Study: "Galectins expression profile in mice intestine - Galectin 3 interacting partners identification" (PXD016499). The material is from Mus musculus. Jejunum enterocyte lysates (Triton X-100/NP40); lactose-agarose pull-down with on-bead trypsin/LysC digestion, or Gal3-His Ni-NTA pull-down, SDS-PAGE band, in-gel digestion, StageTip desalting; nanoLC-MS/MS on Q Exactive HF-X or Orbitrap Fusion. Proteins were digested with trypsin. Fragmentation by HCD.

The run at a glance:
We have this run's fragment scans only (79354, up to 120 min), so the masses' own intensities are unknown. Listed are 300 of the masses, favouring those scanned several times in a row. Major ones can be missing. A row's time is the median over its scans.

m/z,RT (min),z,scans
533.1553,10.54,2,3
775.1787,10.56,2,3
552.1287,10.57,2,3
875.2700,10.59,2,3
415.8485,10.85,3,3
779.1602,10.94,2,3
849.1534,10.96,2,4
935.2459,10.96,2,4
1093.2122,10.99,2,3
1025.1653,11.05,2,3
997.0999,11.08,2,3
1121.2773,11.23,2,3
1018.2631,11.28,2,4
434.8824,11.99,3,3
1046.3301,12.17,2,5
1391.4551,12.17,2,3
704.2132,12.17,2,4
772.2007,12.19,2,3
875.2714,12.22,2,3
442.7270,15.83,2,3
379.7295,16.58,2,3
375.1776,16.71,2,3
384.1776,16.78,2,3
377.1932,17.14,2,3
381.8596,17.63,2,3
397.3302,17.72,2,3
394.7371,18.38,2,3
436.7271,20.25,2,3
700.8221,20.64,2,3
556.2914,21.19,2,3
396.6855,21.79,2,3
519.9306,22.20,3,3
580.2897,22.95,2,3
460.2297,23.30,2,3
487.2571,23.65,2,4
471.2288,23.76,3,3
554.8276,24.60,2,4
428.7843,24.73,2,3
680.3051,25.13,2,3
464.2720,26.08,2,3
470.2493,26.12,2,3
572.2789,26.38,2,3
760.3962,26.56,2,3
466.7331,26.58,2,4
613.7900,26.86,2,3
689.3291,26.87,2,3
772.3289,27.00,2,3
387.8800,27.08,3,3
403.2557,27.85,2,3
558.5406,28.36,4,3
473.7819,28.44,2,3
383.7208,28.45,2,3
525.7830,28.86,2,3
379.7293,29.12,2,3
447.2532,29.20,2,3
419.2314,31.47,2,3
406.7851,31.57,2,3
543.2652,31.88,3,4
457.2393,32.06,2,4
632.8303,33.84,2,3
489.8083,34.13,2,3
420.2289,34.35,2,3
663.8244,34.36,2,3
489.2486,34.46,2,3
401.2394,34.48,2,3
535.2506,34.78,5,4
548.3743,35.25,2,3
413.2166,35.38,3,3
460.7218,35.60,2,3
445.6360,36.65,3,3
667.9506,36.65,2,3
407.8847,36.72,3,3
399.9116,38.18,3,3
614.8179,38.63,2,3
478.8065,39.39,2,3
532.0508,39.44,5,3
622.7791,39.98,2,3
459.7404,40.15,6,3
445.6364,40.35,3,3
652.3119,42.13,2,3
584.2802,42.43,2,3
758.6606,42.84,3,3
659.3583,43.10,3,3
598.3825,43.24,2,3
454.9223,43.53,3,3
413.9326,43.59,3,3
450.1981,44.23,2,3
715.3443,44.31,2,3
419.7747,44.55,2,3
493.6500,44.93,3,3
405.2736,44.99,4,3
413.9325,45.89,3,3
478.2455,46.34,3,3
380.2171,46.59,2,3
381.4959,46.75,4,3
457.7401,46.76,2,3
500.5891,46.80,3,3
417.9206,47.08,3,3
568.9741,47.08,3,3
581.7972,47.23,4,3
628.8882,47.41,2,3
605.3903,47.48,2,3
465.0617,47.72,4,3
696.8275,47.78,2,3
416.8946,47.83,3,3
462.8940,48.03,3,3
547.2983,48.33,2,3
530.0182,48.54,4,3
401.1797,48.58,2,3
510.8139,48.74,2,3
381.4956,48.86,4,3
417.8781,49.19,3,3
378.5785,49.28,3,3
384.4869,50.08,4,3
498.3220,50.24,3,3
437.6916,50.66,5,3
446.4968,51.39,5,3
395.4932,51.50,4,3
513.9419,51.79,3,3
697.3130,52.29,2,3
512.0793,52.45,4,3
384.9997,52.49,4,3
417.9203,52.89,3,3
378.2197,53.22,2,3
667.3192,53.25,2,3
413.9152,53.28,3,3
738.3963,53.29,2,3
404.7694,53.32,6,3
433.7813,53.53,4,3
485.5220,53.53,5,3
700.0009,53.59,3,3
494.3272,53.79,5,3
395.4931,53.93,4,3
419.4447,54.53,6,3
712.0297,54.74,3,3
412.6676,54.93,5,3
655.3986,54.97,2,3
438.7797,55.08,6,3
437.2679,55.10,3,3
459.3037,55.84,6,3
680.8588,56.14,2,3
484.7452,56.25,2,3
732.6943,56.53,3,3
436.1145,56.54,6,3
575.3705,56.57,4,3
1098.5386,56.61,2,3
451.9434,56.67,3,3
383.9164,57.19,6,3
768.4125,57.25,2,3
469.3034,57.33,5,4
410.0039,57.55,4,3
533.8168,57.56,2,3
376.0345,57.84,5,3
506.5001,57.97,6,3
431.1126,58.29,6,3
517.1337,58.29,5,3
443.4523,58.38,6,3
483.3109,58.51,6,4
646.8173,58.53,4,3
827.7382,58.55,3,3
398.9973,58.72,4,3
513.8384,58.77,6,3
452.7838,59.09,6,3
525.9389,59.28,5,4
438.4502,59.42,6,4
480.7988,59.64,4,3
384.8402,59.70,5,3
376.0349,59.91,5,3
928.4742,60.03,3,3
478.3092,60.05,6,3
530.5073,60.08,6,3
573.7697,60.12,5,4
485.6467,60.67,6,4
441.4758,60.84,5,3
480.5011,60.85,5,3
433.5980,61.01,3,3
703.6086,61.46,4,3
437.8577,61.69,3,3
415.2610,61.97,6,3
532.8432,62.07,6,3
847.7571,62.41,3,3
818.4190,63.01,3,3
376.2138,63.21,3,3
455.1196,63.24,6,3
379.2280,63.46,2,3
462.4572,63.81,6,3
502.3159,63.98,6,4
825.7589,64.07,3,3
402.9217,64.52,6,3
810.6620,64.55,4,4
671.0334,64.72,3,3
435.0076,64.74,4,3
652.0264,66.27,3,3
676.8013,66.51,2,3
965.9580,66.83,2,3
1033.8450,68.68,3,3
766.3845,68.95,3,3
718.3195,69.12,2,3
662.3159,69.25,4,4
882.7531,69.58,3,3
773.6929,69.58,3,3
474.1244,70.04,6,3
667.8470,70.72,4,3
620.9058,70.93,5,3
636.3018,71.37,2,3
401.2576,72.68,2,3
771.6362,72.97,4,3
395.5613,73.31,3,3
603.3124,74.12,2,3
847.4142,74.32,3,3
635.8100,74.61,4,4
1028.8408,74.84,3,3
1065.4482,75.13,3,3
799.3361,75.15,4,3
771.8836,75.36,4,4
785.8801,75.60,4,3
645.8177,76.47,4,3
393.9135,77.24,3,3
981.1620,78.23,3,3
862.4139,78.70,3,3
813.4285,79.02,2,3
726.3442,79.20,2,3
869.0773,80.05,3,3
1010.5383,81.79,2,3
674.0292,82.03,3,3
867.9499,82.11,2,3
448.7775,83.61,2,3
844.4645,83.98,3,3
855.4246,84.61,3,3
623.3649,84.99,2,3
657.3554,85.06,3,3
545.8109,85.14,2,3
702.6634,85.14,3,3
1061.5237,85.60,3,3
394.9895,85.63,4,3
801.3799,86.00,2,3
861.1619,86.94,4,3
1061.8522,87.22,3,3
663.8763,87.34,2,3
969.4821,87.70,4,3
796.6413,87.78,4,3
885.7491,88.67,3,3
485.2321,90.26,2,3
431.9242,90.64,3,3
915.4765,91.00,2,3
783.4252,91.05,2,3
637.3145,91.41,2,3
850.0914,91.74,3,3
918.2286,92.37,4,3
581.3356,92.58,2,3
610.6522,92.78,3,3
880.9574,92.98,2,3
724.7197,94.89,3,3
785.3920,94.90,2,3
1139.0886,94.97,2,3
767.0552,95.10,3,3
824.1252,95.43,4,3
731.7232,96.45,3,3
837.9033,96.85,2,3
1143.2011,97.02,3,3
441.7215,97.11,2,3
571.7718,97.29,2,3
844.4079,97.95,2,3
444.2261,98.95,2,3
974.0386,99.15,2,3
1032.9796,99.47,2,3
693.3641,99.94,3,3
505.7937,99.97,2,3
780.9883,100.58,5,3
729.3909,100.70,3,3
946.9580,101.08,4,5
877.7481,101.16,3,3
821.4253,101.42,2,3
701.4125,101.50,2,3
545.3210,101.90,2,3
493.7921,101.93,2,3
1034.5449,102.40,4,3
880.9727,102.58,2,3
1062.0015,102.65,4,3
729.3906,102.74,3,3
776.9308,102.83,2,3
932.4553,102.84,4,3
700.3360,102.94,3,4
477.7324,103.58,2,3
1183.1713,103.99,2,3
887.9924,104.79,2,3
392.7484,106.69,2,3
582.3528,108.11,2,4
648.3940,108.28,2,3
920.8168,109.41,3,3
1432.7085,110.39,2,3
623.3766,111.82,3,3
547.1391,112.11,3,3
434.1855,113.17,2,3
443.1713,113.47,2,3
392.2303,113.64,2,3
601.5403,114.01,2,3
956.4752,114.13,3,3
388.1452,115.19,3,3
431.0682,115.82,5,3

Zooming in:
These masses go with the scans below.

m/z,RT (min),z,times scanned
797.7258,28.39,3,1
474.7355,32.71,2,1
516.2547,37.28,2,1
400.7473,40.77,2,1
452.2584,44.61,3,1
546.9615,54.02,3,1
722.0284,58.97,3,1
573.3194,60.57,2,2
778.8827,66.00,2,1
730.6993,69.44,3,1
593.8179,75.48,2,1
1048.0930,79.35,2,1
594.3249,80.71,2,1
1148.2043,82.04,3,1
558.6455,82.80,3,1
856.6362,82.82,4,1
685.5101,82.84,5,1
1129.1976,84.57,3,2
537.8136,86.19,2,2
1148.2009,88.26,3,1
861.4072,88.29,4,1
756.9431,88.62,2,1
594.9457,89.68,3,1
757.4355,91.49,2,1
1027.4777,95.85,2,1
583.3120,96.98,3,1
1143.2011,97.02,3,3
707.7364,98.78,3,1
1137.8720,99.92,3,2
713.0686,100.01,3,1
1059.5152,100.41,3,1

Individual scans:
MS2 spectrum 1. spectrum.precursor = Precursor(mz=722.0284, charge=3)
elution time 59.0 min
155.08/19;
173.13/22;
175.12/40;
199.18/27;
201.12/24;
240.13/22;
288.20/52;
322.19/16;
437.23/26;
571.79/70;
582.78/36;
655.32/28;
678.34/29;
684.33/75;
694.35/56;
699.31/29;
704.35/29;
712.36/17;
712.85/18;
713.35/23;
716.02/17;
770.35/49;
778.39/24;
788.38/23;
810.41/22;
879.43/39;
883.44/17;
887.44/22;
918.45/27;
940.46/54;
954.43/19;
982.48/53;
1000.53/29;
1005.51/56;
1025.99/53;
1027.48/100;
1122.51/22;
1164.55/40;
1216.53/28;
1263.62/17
Interpreted peaks:
175.12 y1 +R
699.31 y5
770.35 y6 +A
883.44 y7 +L
940.46 y8 +G
1027.48 y9 +S
1164.55 y10 +H
582.78 y10^2
1263.62 y11 +V
810.41 y14^2 +KDI
918.45 y16^2 +SE
982.48 y18^2 +GA
655.32 y18^3
1025.99 y19^2 +S
684.33 y19^3
201.12 b2 +IS
788.38 b8
1000.53 b10 +IV
240.13 b3-H2O
173.13 a2
716.02 p-H2O^3
Likeliest peptide: ISGASEKDIVHSGLAYTMER
Probability: 0.99

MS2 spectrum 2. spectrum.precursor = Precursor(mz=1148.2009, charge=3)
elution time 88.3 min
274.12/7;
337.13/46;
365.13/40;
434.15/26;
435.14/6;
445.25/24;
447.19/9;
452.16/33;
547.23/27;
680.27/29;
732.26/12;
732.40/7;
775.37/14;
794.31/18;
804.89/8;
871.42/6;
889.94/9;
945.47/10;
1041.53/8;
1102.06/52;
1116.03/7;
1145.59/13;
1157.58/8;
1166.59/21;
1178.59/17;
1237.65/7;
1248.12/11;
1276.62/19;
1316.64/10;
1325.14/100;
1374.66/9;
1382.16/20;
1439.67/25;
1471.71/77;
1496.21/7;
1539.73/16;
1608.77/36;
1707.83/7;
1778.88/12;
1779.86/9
Interpreted peaks:
445.25 y4
775.37 y8
945.47 y10 +AV
1145.59 y12 +TV
1374.66 y15 +GGD
1471.71 y16 +P
1608.77 y17 +H
804.89 y17^2
1707.83 y18 +V
1778.88 y19 +A
889.94 y19^2
1102.06 y23^2
1166.59 y24^2 +E
1248.12 y25^2 +Y
1276.62 y26^2 +G
1325.14 y27^2 +P
1382.16 y28^2 +N
1439.67 y29^2 +D
1496.21 y30^2 +I
1539.73 y31^2 +S
365.13 b2 +[Carbamidomethyl]-C[Carbamidomethyl]F
452.16 b3 +S
680.27 b5 +ID
794.31 b6 +N
1157.58 y24-H2O^2
1316.64 y27-NH3^2
434.15 b3-H2O
547.23 b4-H2O
337.13 a2
447.19 internal-PGYE
Likeliest peptide: [Carbamidomethyl]-C[Carbamidomethyl]FSIDNPGYEPEVVAVHPGGDTVAVGGTDGNVR
Probability: 0.75

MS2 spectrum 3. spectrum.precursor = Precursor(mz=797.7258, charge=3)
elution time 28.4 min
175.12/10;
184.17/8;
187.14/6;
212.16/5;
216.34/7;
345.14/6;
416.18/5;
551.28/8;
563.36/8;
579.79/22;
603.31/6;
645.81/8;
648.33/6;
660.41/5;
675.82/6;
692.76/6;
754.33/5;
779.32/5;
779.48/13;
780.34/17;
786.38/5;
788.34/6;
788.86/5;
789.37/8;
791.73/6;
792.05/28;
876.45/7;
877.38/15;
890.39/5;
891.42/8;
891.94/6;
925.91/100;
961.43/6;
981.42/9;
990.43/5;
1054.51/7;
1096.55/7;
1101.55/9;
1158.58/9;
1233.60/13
Interpreted peaks:
175.12 y1 +R
876.45 y7
1101.55 y9 +PQ
551.28 y9^2
1158.58 y10 +G
579.79 y10^2
648.33 y11^2 +H
891.42 y15^2
1096.55 b10
1233.60 b11 +H
645.81 b12^2 +G
791.73 p-H2O^3
792.05 p-NH3^3
Likeliest peptide: IGNPLDRDTNHGPQNHEAHLR
Probability: 0.90

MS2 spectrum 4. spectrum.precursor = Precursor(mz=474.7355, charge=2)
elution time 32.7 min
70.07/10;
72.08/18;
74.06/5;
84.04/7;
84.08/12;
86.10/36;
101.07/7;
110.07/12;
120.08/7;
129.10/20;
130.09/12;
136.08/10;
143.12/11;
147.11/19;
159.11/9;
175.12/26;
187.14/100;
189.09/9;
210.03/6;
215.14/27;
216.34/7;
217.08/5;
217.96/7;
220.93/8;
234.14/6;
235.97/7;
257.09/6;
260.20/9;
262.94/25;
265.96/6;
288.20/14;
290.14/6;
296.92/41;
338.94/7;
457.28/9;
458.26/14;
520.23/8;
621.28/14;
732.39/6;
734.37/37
Interpreted peaks:
175.12 y1 +R
288.20 y2 +L
732.39 y6
217.08 b2 +SE
189.09 a2
72.08 V immonium
74.06 T immonium
84.04 E-H2O immonium
86.10 L/I immonium
Likeliest peptide: SEDEVTLR
Probability: 0.90

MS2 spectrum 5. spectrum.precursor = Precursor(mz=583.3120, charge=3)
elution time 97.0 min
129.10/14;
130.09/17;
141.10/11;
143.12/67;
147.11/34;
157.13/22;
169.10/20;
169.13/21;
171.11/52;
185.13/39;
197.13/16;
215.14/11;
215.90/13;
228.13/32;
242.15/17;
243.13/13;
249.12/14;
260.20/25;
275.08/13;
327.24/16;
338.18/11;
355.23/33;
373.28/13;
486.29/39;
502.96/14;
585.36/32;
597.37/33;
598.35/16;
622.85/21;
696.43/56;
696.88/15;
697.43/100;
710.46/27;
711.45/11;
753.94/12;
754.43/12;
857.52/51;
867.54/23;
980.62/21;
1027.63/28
Interpreted peaks:
147.11 y1 +K
260.20 y2 +I
373.28 y3 +L
597.37 y5 +SH
710.46 y6 +I
857.52 y7 +F
1027.63 y9 +GL
622.85 y11^2 +GC[Carbamidomethyl]
228.13 b3 +GGL
129.10 y1-H2O
130.09 y1-NH3
275.08 internal-GC[Carbamidomethyl]G
338.18 internal-ISH
Likeliest peptide: GGLEFGC[Carbamidomethyl]GLFISHLIK
Probability: 0.99

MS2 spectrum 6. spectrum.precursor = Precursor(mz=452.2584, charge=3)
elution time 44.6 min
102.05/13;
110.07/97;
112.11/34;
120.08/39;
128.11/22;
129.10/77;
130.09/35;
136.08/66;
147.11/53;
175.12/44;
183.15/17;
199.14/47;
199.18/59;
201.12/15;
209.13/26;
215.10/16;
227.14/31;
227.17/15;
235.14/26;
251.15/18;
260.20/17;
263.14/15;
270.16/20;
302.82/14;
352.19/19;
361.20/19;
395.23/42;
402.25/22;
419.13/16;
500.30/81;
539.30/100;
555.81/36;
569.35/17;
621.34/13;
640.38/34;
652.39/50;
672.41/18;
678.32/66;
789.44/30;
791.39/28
Interpreted peaks:
175.12 y1 +R
402.25 y3 +QV
539.30 y4 +H
270.16 y4^2
652.39 y5 +I
789.44 y6 +H
395.23 y6^2
500.30 y8^2 +PL
227.14 b2 +[Delta:H(2)C(2)]-IS
352.19 b6^2
555.81 y9-H2O^2
209.13 b2-H2O
112.11 a1
199.14 a2
251.15 internal-LH
102.05 E immonium
110.07 H immonium
Likeliest peptide: [Delta:H(2)C(2)]-ISEPLHIHQVR
Probability: 0.70

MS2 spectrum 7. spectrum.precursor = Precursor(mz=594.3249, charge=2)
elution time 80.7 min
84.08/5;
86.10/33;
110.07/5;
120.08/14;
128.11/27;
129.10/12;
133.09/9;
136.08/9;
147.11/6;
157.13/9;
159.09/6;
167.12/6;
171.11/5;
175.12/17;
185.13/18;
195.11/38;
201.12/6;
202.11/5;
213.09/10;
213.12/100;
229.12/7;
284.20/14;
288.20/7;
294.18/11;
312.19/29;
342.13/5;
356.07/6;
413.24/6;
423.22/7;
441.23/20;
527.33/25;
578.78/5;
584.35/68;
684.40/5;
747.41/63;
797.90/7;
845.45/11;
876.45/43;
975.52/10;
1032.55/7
Interpreted peaks:
175.12 y1 +R
288.20 y2 +I
527.33 y5 +PAA
584.35 y6 +G
747.41 y7 +Y
876.45 y8 +E
975.52 y9 +V
1032.55 y10 +G
213.12 b2 +[Acetyl]-LG
312.19 b3 +V
441.23 b4 +E
195.11 b2-H2O
294.18 b3-H2O
423.22 b4-H2O
128.11 a1
185.13 a2
284.20 a3
413.24 a4
201.12 internal-VE-CO
229.12 internal-VE
86.10 L/I immonium
136.08 Y immonium
Likeliest peptide: [Acetyl]-LGVEYGPAAIR
Probability: 0.85

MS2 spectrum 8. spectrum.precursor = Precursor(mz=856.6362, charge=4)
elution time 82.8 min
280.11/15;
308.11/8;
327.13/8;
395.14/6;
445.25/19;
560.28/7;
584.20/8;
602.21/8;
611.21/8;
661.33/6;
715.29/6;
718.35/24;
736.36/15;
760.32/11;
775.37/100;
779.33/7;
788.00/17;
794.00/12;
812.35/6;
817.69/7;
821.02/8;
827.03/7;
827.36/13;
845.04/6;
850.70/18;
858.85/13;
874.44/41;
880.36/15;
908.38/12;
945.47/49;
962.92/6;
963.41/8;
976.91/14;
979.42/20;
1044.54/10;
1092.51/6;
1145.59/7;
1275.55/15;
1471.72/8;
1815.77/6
Interpreted peaks:
445.25 y4
560.28 y5 +D
661.33 y6 +T
718.35 y7 +G
775.37 y8 +G
874.44 y9 +V
945.47 y10 +A
1044.54 y11 +V
1145.59 y12 +T
1471.72 y16
736.36 y16^2
308.11 b2 +C[Carbamidomethyl]F
395.14 b3 +S
1815.77 b16
976.91 b17^2 +H
1275.55 b24^2
280.11 a2
327.13 internal-DNP
Likeliest peptide: C[Carbamidomethyl]FSIDNPGYEPEVVAVHPGGDTVAVGGTDGNVR with a calcium ion in place of two protons (+37.947 Da) (unlocalised)
Probability: 0.40

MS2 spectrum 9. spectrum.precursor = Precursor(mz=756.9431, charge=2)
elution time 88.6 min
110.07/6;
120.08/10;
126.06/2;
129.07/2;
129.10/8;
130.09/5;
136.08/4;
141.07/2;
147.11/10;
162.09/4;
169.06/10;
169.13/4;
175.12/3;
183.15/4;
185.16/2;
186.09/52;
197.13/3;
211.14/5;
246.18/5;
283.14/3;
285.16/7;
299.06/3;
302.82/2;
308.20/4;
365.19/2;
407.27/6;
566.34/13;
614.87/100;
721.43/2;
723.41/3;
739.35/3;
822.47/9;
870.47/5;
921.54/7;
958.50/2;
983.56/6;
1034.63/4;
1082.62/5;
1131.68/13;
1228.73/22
Interpreted peaks:
147.11 y1 +K
246.18 y2 +V
721.43 y6
822.47 y7 +T
921.54 y8 +V
1034.63 y9 +L
1131.68 y10 +P
566.34 y10^2
1228.73 y11 +P
614.87 y11^2
186.09 b2 +GQ
285.16 b3 +V
129.10 y1-H2O
130.09 y1-NH3
169.06 b2-NH3
365.19 b4-NH3
169.13 internal-VP-CO
183.15 internal-PL-CO
197.13 internal-VP
211.14 internal-PL
308.20 internal-PPL
407.27 internal-VPPL
120.08 F immonium
Likeliest peptide: GQVPPLVTTNFLVK
Probability: 0.99

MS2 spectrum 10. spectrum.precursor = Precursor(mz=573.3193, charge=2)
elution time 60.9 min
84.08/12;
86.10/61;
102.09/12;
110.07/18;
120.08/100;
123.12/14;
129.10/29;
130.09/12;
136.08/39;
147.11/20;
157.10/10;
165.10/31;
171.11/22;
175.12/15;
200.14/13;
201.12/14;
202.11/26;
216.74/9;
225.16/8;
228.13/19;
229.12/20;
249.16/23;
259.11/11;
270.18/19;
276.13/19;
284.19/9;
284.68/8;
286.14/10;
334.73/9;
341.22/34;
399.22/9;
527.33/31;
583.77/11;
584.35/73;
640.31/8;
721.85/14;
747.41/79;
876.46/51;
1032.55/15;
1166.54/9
Relative to scan 7, this peptide measures about 42.01 Da lighter. Shared peaks include that scan's y1, y5, y6, y7, y8 and y10. Shifted by that mass: scan 7's b2 to 171.11, b3 to 270.18, b4 to 399.22.
Interpreted peaks:
175.12 y1 +R
527.33 y5
584.35 y6 +G
747.41 y7 +Y
876.46 y8 +E
1032.55 y10 +GV
171.11 b2 +LG
270.18 b3 +V
399.22 b4 +E
129.10 internal-GV-CO
157.10 internal-GV
201.12 internal-VE-CO
229.12 internal-VE
286.14 internal-GVE
86.10 L/I immonium
136.08 Y immonium
Likeliest peptide: LGVEYGPAAIR
Probability: 0.99

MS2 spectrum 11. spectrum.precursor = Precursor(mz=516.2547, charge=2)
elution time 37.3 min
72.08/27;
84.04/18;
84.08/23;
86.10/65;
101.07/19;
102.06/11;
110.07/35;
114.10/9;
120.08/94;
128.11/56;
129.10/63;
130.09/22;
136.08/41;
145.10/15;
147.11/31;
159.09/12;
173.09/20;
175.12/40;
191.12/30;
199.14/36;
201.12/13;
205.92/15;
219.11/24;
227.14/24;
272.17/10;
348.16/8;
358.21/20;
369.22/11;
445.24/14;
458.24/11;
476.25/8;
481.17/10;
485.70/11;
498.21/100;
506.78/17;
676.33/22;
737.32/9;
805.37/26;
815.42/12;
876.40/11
Interpreted peaks:
175.12 y1 +R
476.25 y4 +ETA
676.33 y6 +AE
805.37 y7 +E
876.40 y8 +A
227.14 b2 +[Acetyl]-LA
458.24 y4-H2O
128.11 a1
199.14 a2
84.04 E-H2O immonium
86.10 L/I immonium
102.06 E immonium
Likeliest peptide: [Acetyl]-LAEAEETAR
Probability: 0.85

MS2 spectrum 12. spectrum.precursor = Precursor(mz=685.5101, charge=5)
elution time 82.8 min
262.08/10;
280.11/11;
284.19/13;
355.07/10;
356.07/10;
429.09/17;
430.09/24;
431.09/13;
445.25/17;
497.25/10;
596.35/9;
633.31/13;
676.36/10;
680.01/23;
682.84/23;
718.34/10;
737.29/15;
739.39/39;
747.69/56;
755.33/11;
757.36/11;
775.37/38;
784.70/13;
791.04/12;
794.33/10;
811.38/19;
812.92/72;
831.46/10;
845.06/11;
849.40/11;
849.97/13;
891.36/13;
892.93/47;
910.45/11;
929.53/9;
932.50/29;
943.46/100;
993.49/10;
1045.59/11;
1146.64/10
Interpreted peaks:
445.25 y4
718.34 y7 +GTD
775.37 y8 +G
755.33 y16^2
747.69 y23^3
845.06 y25^3 +YE
737.29 b6
891.36 b8 +PG
757.36 y8-H2O
280.11 a2
Likeliest peptide: C[Carbamidomethyl]FSIDNPGYEPEVVAVHPGGDTVAVGGTDGNVR plus a calcium ion in place of two protons (+37.947 Da), site not determined
Probability: 0.40

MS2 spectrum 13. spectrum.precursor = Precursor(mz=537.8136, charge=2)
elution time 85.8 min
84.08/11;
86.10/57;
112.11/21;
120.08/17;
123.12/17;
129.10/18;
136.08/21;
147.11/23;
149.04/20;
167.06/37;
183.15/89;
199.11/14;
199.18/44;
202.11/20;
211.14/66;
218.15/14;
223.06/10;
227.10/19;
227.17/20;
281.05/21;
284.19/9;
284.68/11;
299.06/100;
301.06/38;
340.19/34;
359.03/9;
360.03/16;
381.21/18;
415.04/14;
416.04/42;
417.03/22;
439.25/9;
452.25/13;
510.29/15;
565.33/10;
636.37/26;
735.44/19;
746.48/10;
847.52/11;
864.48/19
Interpreted peaks:
147.11 y1 +K
218.15 y2 +A
381.21 y3 +Y
452.25 y4 +A
565.33 y5 +L
636.37 y6 +A
735.44 y7 +V
864.48 y8 +E
211.14 b2 +[Delta:H(2)C(2)]-LA
340.19 b3 +E
439.25 b4 +V
510.29 b5 +A
129.10 y1-H2O
112.11 a1
183.15 a2
84.08 K-NH3 immonium
86.10 L/I immonium
136.08 Y immonium
Likeliest peptide: [Delta:H(2)C(2)]-LAEVALAYAK
Probability: 0.85

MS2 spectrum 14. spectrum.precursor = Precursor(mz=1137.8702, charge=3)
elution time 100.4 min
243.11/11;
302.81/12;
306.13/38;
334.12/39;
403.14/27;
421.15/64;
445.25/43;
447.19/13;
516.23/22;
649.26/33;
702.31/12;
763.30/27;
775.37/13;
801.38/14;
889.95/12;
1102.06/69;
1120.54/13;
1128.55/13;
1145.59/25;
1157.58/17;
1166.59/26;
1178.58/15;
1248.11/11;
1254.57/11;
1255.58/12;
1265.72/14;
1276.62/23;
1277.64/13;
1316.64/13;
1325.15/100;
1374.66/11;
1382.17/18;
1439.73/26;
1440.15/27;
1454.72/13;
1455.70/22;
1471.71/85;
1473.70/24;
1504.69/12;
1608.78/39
Interpreted peaks:
445.25 y4
775.37 y8
1145.59 y12
1374.66 y15 +GGD
1471.71 y16 +P
1608.78 y17 +H
889.95 y19^2 +AV
1102.06 y23^2
1166.59 y24^2 +E
1248.11 y25^2 +Y
1276.62 y26^2 +G
1325.15 y27^2 +P
1382.17 y28^2 +N
334.12 b2 +[Delta:H(2)C(2)]-C[Carbamidomethyl]F
421.15 b3 +S
649.26 b5 +ID
763.30 b6 +N
1128.55 y12-NH3
1157.58 y24-H2O^2
1316.64 y27-NH3^2
403.14 b3-H2O
516.23 b4-H2O
306.13 a2
447.19 internal-PGYE
Likeliest peptide: [Delta:H(2)C(2)]-C[Carbamidomethyl]FSIDNPGYEPEVVAVHPGGDTVAVGGTDGNVR
Probability: 0.40

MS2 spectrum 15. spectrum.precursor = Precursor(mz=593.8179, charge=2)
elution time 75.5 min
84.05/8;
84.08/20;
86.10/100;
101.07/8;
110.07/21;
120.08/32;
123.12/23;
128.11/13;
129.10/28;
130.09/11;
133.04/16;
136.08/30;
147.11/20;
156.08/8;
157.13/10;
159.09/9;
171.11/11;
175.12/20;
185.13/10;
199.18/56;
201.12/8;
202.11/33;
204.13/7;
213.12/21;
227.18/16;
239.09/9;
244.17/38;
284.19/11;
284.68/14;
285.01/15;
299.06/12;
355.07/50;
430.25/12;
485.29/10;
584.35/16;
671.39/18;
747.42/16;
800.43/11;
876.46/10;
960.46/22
Interpreted peaks:
147.11 y1 +K
244.17 y2 +P
430.25 y3 +W
671.39 y6 +GLA
800.43 y7 +E
960.46 y8 +C[Carbamidomethyl]
227.18 b2 +LL
129.10 y1-H2O
130.09 y1-NH3
199.18 a2
84.05 E-H2O immonium
84.08 K-NH3 immonium
86.10 L/I immonium
133.04 C(cam) immonium
159.09 W immonium
Likeliest peptide: LLC[Carbamidomethyl]EGLAWPK
Probability: 0.99

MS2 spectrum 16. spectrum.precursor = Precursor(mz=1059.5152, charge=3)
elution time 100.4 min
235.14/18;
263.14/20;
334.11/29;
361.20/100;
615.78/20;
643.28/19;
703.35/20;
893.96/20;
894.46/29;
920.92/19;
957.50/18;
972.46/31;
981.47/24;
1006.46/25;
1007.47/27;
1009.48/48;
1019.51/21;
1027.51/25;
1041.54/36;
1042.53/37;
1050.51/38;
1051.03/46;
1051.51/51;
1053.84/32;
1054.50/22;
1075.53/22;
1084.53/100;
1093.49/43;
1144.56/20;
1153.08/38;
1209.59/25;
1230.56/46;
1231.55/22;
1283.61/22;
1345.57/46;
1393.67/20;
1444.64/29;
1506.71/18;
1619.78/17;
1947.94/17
Interpreted peaks:
361.20 y2 +WR
703.35 y5 +VQD
1006.46 y8 +STD
1093.49 y9 +S
1230.56 y10 +H
615.78 y10^2
1345.57 y11 +D
1444.64 y12 +V
1084.53 y19^2
1153.08 y20^2 +H
1209.59 y21^2 +L
263.14 b2 +YV
1009.48 b8
1506.71 b13
1042.53 b18^2
1027.51 y18-NH3^2
1075.53 y19-H2O^2
1144.56 y20-NH3^2
235.14 a2
1053.84 p-NH3^3
Likeliest peptide: YVEGYFLHPTGLEILVDHSSTDVQDWR
Probability: 0.90

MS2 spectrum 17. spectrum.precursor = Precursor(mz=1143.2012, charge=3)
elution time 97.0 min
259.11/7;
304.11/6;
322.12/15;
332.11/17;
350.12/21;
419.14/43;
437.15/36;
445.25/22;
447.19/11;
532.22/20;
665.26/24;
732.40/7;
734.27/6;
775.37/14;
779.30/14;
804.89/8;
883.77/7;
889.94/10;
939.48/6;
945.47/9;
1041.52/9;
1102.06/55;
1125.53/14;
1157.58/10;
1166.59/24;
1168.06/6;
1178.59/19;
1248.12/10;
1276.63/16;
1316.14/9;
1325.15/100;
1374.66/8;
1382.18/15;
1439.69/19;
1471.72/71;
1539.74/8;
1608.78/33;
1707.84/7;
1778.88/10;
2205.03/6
Interpreted peaks:
445.25 y4
775.37 y8
945.47 y10 +AV
1374.66 y15
1471.72 y16 +P
1608.78 y17 +H
804.89 y17^2
1707.84 y18 +V
1778.88 y19 +A
889.94 y19^2
939.48 y20^2 +V
1102.06 y23^2 +PEV
1166.59 y24^2 +E
1248.12 y25^2 +Y
1276.63 y26^2 +G
1325.15 y27^2 +P
1382.18 y28^2 +N
1439.69 y29^2 +D
1539.74 y31^2 +SI
350.12 b2 +[Acetyl]-C[Carbamidomethyl]F
437.15 b3 +S
665.26 b5 +ID
779.30 b6 +N
1157.58 y24-H2O^2
1316.14 y27-H2O^2
332.11 b2-H2O
419.14 b3-H2O
532.22 b4-H2O
322.12 a2
447.19 internal-PGYE
Likeliest peptide: [Acetyl]-C[Carbamidomethyl]FSIDNPGYEPEVVAVHPGGDTVAVGGTDGNVR
Probability: 0.90

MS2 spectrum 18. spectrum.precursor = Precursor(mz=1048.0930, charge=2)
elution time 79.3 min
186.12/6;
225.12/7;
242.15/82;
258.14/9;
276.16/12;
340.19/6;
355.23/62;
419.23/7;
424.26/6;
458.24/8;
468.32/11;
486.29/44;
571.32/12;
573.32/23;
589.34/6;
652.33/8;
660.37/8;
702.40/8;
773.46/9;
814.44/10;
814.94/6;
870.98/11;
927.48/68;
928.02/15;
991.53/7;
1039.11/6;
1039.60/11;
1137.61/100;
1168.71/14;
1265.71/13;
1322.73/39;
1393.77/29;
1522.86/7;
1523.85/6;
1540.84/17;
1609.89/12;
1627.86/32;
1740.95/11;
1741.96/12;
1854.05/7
Interpreted peaks:
276.16 y2 +EK
486.29 y4 +PI
573.32 y5 +S
927.48 y8 +PQE
1137.61 y10 +PL
1265.71 y11 +K
1322.73 y12 +G
1393.77 y13 +A
1540.84 y14 +F
1627.86 y15 +S
814.44 y15^2
1740.95 y16 +L
870.98 y16^2
1854.05 y17 +I
242.15 b2 +IQ
355.23 b3 +I
468.32 b4 +L
773.46 b7 +SFA
1168.71 b11
1522.86 b14 +PQE
1609.89 b15 +S
258.14 y2-H2O
225.12 b2-NH3
186.12 internal-GK
340.19 internal-PIE
419.23 internal-LSFA
652.33 internal-PLPQES
1741.96 y16 isotope
Likeliest peptide: IQILSFAGKPLPQESPIEK
Probability: 0.99

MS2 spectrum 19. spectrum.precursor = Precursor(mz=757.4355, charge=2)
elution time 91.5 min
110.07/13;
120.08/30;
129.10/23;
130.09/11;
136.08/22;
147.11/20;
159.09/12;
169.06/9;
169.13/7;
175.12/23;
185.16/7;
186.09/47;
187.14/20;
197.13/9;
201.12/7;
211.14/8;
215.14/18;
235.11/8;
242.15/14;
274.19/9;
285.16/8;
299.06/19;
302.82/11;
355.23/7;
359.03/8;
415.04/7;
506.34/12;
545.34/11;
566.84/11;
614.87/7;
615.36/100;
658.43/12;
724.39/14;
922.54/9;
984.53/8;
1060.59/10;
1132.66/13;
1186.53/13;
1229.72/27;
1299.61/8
Against scan 9, the neutral mass is about 0.98 Da heavier. Shared peaks include that scan's b2, b3 and y1. Shifted by that mass, divided by the ion's charge: scan 9's y10 to 1132.66, y10^2 to 566.84, y11 to 1229.72, y11^2 to 615.36.
Interpreted peaks:
147.11 y1 +K
506.34 y4 +FLV
1132.66 y10
566.84 y10^2
1229.72 y11 +P
615.36 y11^2
186.09 b2 +GQ
285.16 b3 +V
129.10 y1-H2O
130.09 y1-NH3
169.06 b2-NH3
169.13 internal-VP-CO
197.13 internal-VP
201.12 internal-VT
211.14 internal-PL
120.08 F immonium
Likeliest peptide: GQVPPLVTTN[Deamidated]FLVK
Probability: 0.85

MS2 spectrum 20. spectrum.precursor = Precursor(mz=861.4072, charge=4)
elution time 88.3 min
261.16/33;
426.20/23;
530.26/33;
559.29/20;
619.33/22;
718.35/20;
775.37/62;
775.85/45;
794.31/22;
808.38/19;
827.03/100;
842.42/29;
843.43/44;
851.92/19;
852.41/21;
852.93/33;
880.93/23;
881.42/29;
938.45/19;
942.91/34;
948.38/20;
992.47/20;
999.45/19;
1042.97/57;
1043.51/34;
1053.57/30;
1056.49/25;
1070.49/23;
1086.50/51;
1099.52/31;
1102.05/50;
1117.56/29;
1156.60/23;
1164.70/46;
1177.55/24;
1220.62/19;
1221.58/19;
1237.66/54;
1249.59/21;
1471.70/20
Interpreted peaks:
718.35 y7
775.37 y8 +G
1471.70 y16
1102.05 y23^2
794.31 b6
948.38 b8 +PG
1249.59 b23^2
880.93 y19-H2O^2
881.42 y19-NH3^2
Likeliest peptide: [Carbamidomethyl]-C[Carbamidomethyl]FSIDNPGYEPEVVAVHPGGDTVAVGGTDGNVR
Probability: 0.25
Next best: C[Carbamidomethyl]FSID[Carbamidomethyl]NPGYEPEVVAVHPGGDTVAVGGTDGNVR [0.15]

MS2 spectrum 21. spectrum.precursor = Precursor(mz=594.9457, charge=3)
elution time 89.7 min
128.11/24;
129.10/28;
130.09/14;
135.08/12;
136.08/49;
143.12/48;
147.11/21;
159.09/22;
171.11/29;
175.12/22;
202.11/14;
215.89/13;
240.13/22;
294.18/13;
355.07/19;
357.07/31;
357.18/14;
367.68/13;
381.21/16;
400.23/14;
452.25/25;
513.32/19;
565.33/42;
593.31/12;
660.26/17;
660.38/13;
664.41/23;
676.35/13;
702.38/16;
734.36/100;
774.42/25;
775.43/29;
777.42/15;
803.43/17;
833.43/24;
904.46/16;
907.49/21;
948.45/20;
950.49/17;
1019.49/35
Interpreted peaks:
175.12 y1 +R
400.23 y3 +QP
513.32 y4 +I
660.38 y5 +F
774.42 y6 +N
660.26 b5
136.08 Y immonium
159.09 W immonium
Likeliest peptide: [Acetyl]-HTYSEWYNFIQPR
Probability: 0.70

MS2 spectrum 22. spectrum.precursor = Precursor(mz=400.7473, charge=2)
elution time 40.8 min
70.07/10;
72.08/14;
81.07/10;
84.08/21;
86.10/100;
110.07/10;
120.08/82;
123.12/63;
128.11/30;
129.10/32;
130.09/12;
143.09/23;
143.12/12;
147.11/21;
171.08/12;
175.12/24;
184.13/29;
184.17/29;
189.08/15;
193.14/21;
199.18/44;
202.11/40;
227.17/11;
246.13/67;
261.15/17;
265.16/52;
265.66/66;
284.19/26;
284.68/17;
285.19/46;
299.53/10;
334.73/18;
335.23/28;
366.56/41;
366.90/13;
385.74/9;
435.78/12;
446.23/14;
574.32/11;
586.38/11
Interpreted peaks:
147.11 y1 +K
261.15 y2 +N
574.32 y5 +EAI
227.17 b2 +LL
129.10 y1-H2O
130.09 y1-NH3
199.18 a2
84.08 K-NH3 immonium
86.10 L/I immonium
Likeliest peptide: LLEAINK
Probability: 0.85

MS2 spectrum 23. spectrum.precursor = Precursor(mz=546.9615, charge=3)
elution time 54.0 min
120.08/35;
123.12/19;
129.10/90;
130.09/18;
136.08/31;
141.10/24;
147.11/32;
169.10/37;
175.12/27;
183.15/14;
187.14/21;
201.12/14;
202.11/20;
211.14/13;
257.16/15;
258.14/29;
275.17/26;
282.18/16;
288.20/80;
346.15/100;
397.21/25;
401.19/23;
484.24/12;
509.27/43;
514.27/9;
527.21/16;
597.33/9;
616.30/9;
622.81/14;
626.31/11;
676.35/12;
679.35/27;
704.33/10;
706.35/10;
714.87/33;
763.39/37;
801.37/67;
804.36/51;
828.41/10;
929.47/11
Interpreted peaks:
147.11 y1 +K
275.17 y2 +Q
704.33 y6
801.37 y7 +P
401.19 y7^2
929.47 y8 +K
622.81 y11^2 +DSL
679.35 y12^2 +L
714.87 y13^2 +A
763.39 y14^2 +P
509.27 y14^3
211.14 b2 +IP
282.18 b3 +A
129.10 y1-H2O
130.09 y1-NH3
257.16 y2-H2O
258.14 y2-NH3
706.35 y13-NH3^2
183.15 a2
397.21 internal-PALD
484.24 internal-PALDS
527.21 internal-PANED
Likeliest peptide: IPALDSLKPANEDQK
Probability: 0.99

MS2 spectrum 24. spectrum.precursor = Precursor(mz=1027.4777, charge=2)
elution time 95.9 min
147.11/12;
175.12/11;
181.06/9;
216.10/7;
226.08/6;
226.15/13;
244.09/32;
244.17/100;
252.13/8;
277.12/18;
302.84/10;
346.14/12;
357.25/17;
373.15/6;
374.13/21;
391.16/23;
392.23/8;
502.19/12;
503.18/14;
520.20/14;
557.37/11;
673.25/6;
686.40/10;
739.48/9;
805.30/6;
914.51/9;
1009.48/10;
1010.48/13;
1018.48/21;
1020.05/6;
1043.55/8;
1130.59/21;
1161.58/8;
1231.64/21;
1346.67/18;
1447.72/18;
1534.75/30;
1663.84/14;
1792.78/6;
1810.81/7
Interpreted peaks:
147.11 y1 +K
244.17 y2 +P
357.25 y3 +I
557.37 y5 +SL
686.40 y6 +E
914.51 y8 +DI
1043.55 y9 +E
1130.59 y10 +S
1231.64 y11 +T
1346.67 y12 +D
1447.72 y13 +T
1534.75 y14 +S
244.09 b2 +QD
391.16 b3 +F
520.20 b4 +E
1810.81 b16
226.15 y2-H2O
226.08 b2-H2O
373.15 b3-H2O
374.13 b3-NH3
502.19 b4-H2O
503.18 b4-NH3
805.30 b7-H2O
1792.78 b16-H2O
216.10 a2
1018.48 p-H2O^2
277.12 internal-FE
Likeliest peptide: QDFESTDTSEDIESLIPK
Probability: 0.99

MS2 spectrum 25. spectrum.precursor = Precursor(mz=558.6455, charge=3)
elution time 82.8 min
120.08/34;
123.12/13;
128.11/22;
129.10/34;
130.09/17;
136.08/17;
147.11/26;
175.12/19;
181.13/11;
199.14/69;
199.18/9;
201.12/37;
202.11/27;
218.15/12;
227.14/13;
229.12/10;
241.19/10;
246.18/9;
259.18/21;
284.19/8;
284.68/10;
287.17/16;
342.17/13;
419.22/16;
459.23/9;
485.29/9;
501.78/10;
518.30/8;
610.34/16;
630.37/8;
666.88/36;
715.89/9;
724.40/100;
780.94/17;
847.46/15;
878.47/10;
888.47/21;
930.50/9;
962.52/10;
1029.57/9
Interpreted peaks:
147.11 y1 +K
218.15 y2 +A
419.22 y4 +SN
518.30 y5 +V
962.52 y9
610.34 y11^2 +TR
666.88 y12^2 +L
724.40 y13^2 +D
780.94 y14^2 +L
227.14 b2 +[Acetyl]-AL
342.17 b3 +D
129.10 y1-H2O
130.09 y1-NH3
201.12 y2-NH3
847.46 y8-H2O
715.89 y13-NH3^2
199.14 a2
229.12 internal-LD
120.08 F immonium
Likeliest peptide: [Acetyl]-ALDLTRPVTFVSNAK
Probability: 0.85

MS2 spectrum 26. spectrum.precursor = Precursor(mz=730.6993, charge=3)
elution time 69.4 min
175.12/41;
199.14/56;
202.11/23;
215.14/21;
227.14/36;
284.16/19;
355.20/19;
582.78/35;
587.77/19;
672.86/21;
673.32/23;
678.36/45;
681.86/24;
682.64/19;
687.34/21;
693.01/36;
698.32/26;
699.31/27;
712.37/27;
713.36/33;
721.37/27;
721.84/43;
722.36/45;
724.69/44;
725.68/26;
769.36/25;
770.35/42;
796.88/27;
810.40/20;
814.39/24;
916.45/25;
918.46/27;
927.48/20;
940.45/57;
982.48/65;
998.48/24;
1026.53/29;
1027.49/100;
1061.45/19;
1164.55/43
Compared with scan 1, the neutral mass is about 26.01 Da heavier. The peaks in common include scan 1's y6, y8, y9, y10, y10^2, y14^2, y16^2 and y18^2. Moved by the same mass: scan 1's b2 to 227.14, b8 to 814.39.
Interpreted peaks:
175.12 y1 +R
699.31 y5
770.35 y6 +A
940.45 y8 +GL
1027.49 y9 +S
1164.55 y10 +H
582.78 y10^2
810.40 y14^2
918.46 y16^2 +SE
982.48 y18^2 +GA
227.14 b2 +[Delta:H(2)C(2)]-IS
284.16 b3 +G
355.20 b4 +A
814.39 b8
927.48 b9 +I
199.14 a2
724.69 p-H2O^3
Likeliest peptide: [Delta:H(2)C(2)]-ISGASEKDIVHSGLAYTMER
Probability: 0.80

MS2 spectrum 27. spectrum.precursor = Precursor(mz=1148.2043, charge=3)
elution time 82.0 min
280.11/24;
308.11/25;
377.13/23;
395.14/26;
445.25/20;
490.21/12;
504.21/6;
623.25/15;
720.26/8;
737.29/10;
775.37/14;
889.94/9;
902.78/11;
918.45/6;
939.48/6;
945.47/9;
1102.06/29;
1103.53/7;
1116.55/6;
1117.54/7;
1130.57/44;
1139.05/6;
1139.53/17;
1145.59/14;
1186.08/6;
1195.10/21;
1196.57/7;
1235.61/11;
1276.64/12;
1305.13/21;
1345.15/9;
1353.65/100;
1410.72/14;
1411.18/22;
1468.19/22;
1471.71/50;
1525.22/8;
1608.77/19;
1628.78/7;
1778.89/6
Against scan 17, the neutral mass is about 15.01 Da heavier. Shared peaks include that scan's y4, y8, y10, y16, y17, y19, y19^2 and y20^2.
Interpreted peaks:
445.25 y4
775.37 y8
945.47 y10 +AV
1145.59 y12 +TV
1471.71 y16
1608.77 y17 +H
1778.89 y19 +AV
889.94 y19^2
939.48 y20^2 +V
1130.57 y23^2 +PE[Carbamidomethyl]V
1195.10 y24^2 +E
1305.13 y26^2 +GY
1353.65 y27^2 +P
1468.19 y29^2 +DN
308.11 b2 +C[Carbamidomethyl]F
395.14 b3 +S
623.25 b5 +ID
737.29 b6 +N
1186.08 y24-H2O^2
1345.15 y27-NH3^2
377.13 b3-H2O
490.21 b4-H2O
720.26 b6-NH3
280.11 a2
Likeliest peptide: C[Carbamidomethyl]FSIDNPGYEPE[Carbamidomethyl]VVAVHPGGDTVAVGGTDGNVR
Probability: 0.50
Next best: C[Carbamidomethyl]FSIDNPGYE[Carbamidomethyl]PEVVAVHPGGDTVAVGGTDGNVR [0.20]

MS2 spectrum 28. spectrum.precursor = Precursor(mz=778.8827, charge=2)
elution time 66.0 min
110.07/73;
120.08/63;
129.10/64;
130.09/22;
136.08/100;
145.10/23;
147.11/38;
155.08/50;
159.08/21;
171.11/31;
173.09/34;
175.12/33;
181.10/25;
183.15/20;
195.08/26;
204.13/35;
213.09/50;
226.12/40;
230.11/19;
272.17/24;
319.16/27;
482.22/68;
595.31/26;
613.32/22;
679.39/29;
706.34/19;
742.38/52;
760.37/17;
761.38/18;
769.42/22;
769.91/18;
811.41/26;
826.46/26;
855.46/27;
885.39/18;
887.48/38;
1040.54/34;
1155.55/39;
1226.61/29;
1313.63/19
Interpreted peaks:
147.11 y1 +K
204.13 y2 +G
319.16 y3 +D
482.22 y4 +Y
595.31 y5 +I
742.38 y6 +F
855.46 y7 +I
1040.54 y9 +GQ
1226.61 y11 +AD
1313.63 y12 +S
173.09 b2 +AT
129.10 y1-H2O
130.09 y1-NH3
155.08 b2-H2O
226.12 b3-H2O
145.10 a2
159.08 internal-AS
230.11 internal-ASA
120.08 F immonium
136.08 Y immonium
Likeliest peptide: ATASADGQIFIYDGK
Probability: 0.99

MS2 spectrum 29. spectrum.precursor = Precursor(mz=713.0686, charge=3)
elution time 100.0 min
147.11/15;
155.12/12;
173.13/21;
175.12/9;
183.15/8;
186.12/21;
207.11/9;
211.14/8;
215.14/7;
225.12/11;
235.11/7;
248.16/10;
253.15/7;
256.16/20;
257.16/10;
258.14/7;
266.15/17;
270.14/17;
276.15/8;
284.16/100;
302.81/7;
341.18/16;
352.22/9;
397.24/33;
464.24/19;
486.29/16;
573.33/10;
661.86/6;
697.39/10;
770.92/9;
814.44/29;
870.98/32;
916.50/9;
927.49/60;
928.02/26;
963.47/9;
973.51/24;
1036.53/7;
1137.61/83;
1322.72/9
Against scan 18, the neutral mass is about 42.01 Da heavier. Recurring here: that scan's y2, y4, y5, y8, y10, y12, y15^2 and y16^2. Shifted by that mass: scan 18's b2 to 284.16, b3 to 397.24.
Interpreted peaks:
147.11 y1 +K
276.15 y2 +E
486.29 y4 +PI
573.33 y5 +S
927.49 y8 +PQE
464.24 y8^2
1137.61 y10 +PL
1322.72 y12 +GK
661.86 y12^2
697.39 y13^2 +A
770.92 y14^2 +F
814.44 y15^2 +S
870.98 y16^2 +L
284.16 b2 +[Acetyl]-IQ
397.24 b3 +I
258.14 y2-H2O
266.15 b2-H2O
256.16 a2
183.15 internal-PL-CO
186.12 internal-GK
207.11 internal-SF-CO
211.14 internal-PL
235.11 internal-SF
257.16 internal-AGK
Likeliest peptide: [Acetyl]-IQILSFAGKPLPQESPIEK
Probability: 0.85

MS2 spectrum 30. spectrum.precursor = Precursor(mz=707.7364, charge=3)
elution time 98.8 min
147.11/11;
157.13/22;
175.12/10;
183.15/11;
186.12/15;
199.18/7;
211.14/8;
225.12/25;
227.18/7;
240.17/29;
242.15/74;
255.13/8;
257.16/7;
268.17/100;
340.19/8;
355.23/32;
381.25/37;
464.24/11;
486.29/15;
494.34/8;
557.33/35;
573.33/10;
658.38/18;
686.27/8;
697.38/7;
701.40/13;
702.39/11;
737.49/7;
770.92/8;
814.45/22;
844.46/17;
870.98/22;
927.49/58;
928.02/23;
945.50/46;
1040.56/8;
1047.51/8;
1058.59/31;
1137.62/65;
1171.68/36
Relative to scan 18, the neutral mass is about 26.02 Da heavier. The peaks in common include that scan's y4, y5, y8, y10, y15^2 and y16^2. Moved by the same mass: that scan's b2 to 268.17, b3 to 381.25, b4 to 494.34.
Interpreted peaks:
147.11 y1 +K
486.29 y4 +PIE
573.33 y5 +S
927.49 y8 +PQE
464.24 y8^2
1040.56 y9 +L
1137.62 y10 +P
697.38 y13^2 +AGK
770.92 y14^2 +F
814.45 y15^2 +S
870.98 y16^2 +L
268.17 b2 +[Delta:H(2)C(2)]-IQ
381.25 b3 +I
494.34 b4 +L
240.17 a2
183.15 internal-PL-CO
186.12 internal-GK
199.18 internal-IL-CO
211.14 internal-PL
227.18 internal-IL
242.15 internal-QI
257.16 internal-AGK
340.19 internal-PIE
355.23 internal-QIL
Likeliest peptide: [Delta:H(2)C(2)]-IQILSFAGKPLPQESPIEK
Probability: 0.70

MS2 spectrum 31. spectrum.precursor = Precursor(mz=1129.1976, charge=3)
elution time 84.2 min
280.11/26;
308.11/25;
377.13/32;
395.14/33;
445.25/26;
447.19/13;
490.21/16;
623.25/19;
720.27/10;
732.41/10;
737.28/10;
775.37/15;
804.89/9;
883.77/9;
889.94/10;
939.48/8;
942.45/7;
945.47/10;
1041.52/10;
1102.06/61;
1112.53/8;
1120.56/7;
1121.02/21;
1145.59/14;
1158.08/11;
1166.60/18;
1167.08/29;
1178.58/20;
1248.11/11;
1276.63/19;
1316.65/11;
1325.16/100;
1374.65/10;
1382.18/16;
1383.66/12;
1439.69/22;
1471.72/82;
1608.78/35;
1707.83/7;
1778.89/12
Against scan 17, the neutral mass is about 42.01 Da lighter. The peaks in common include scan 17's y19^2, y20^2, y23^2, y25^2, y26^2, y27^2, y28^2 and y29^2. Shifted by that mass: that scan's b2 to 308.11, b3 to 395.14, b5 to 623.25, b6 to 737.28.
Interpreted peaks:
445.25 y4
775.37 y8
945.47 y10 +AV
1145.59 y12 +TV
1374.65 y15 +GGD
1471.72 y16 +P
1608.78 y17 +H
804.89 y17^2
1707.83 y18 +V
1778.89 y19 +A
889.94 y19^2
939.48 y20^2 +V
1102.06 y23^2 +PEV
1248.11 y25^2 +YE
1276.63 y26^2 +G
1325.16 y27^2 +P
1382.18 y28^2 +N
1439.69 y29^2 +D
308.11 b2 +C[Carbamidomethyl]F
395.14 b3 +S
623.25 b5 +ID
737.28 b6 +N
1158.08 y24-NH3^2
1316.65 y27-NH3^2
377.13 b3-H2O
490.21 b4-H2O
720.27 b6-NH3
280.11 a2
447.19 internal-PGYE
Likeliest peptide: C[Carbamidomethyl]FSIDNPGYEPEVVAVHPGGDTVAVGGTDGNVR
Probability: 0.99

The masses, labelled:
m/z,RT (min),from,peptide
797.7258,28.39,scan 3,IGNPLDRDTNHGPQNHEAHLR
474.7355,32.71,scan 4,SEDEVTLR
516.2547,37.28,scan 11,[Acetyl]-LAEAEETAR
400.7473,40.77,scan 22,LLEAINK
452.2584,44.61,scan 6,[Delta:H(2)C(2)]-ISEPLHIHQVR (uncertain)
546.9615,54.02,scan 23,IPALDSLKPANEDQK
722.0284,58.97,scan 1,ISGASEKDIVHSGLAYTMER
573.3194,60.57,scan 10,LGVEYGPAAIR
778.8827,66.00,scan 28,ATASADGQIFIYDGK
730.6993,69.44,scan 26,[Delta:H(2)C(2)]-ISGASEKDIVHSGLAYTMER (uncertain)
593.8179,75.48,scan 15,LLC[Carbamidomethyl]EGLAWPK
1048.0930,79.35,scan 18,IQILSFAGKPLPQESPIEK
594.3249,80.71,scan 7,[Acetyl]-LGVEYGPAAIR
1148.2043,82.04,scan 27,C[Carbamidomethyl]FSIDNPGYEPE[Carbamidomethyl]VVAVHPGGDTVAVGGTDGNVR (uncertain)
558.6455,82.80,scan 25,[Acetyl]-ALDLTRPVTFVSNAK
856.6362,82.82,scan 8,C[Carbamidomethyl]FSIDNPGYEPEVVAVHPGGDTVAVGGTDGNVR with a calcium ion in place of two protons (+37.947 Da); the site is not settled (only a guess)
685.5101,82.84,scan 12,C[Carbamidomethyl]FSIDNPGYEPEVVAVHPGGDTVAVGGTDGNVR + a calcium ion in place of two protons (+37.947 Da) (site open) (only a guess)
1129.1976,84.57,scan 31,C[Carbamidomethyl]FSIDNPGYEPEVVAVHPGGDTVAVGGTDGNVR
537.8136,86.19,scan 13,[Delta:H(2)C(2)]-LAEVALAYAK
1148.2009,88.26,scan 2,[Carbamidomethyl]-C[Carbamidomethyl]FSIDNPGYEPEVVAVHPGGDTVAVGGTDGNVR (uncertain)
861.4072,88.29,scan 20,[Carbamidomethyl]-C[Carbamidomethyl]FSIDNPGYEPEVVAVHPGGDTVAVGGTDGNVR (only a guess)
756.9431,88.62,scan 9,GQVPPLVTTNFLVK
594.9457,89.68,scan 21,[Acetyl]-HTYSEWYNFIQPR (uncertain)
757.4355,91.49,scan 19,GQVPPLVTTN[Deamidated]FLVK
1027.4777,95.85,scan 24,QDFESTDTSEDIESLIPK
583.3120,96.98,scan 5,GGLEFGC[Carbamidomethyl]GLFISHLIK
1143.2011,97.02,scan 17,[Acetyl]-C[Carbamidomethyl]FSIDNPGYEPEVVAVHPGGDTVAVGGTDGNVR
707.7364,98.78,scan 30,[Delta:H(2)C(2)]-IQILSFAGKPLPQESPIEK (uncertain)
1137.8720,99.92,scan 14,[Delta:H(2)C(2)]-C[Carbamidomethyl]FSIDNPGYEPEVVAVHPGGDTVAVGGTDGNVR (only a guess)
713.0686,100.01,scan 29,[Acetyl]-IQILSFAGKPLPQESPIEK
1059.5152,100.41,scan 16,YVEGYFLHPTGLEILVDHSSTDVQDWR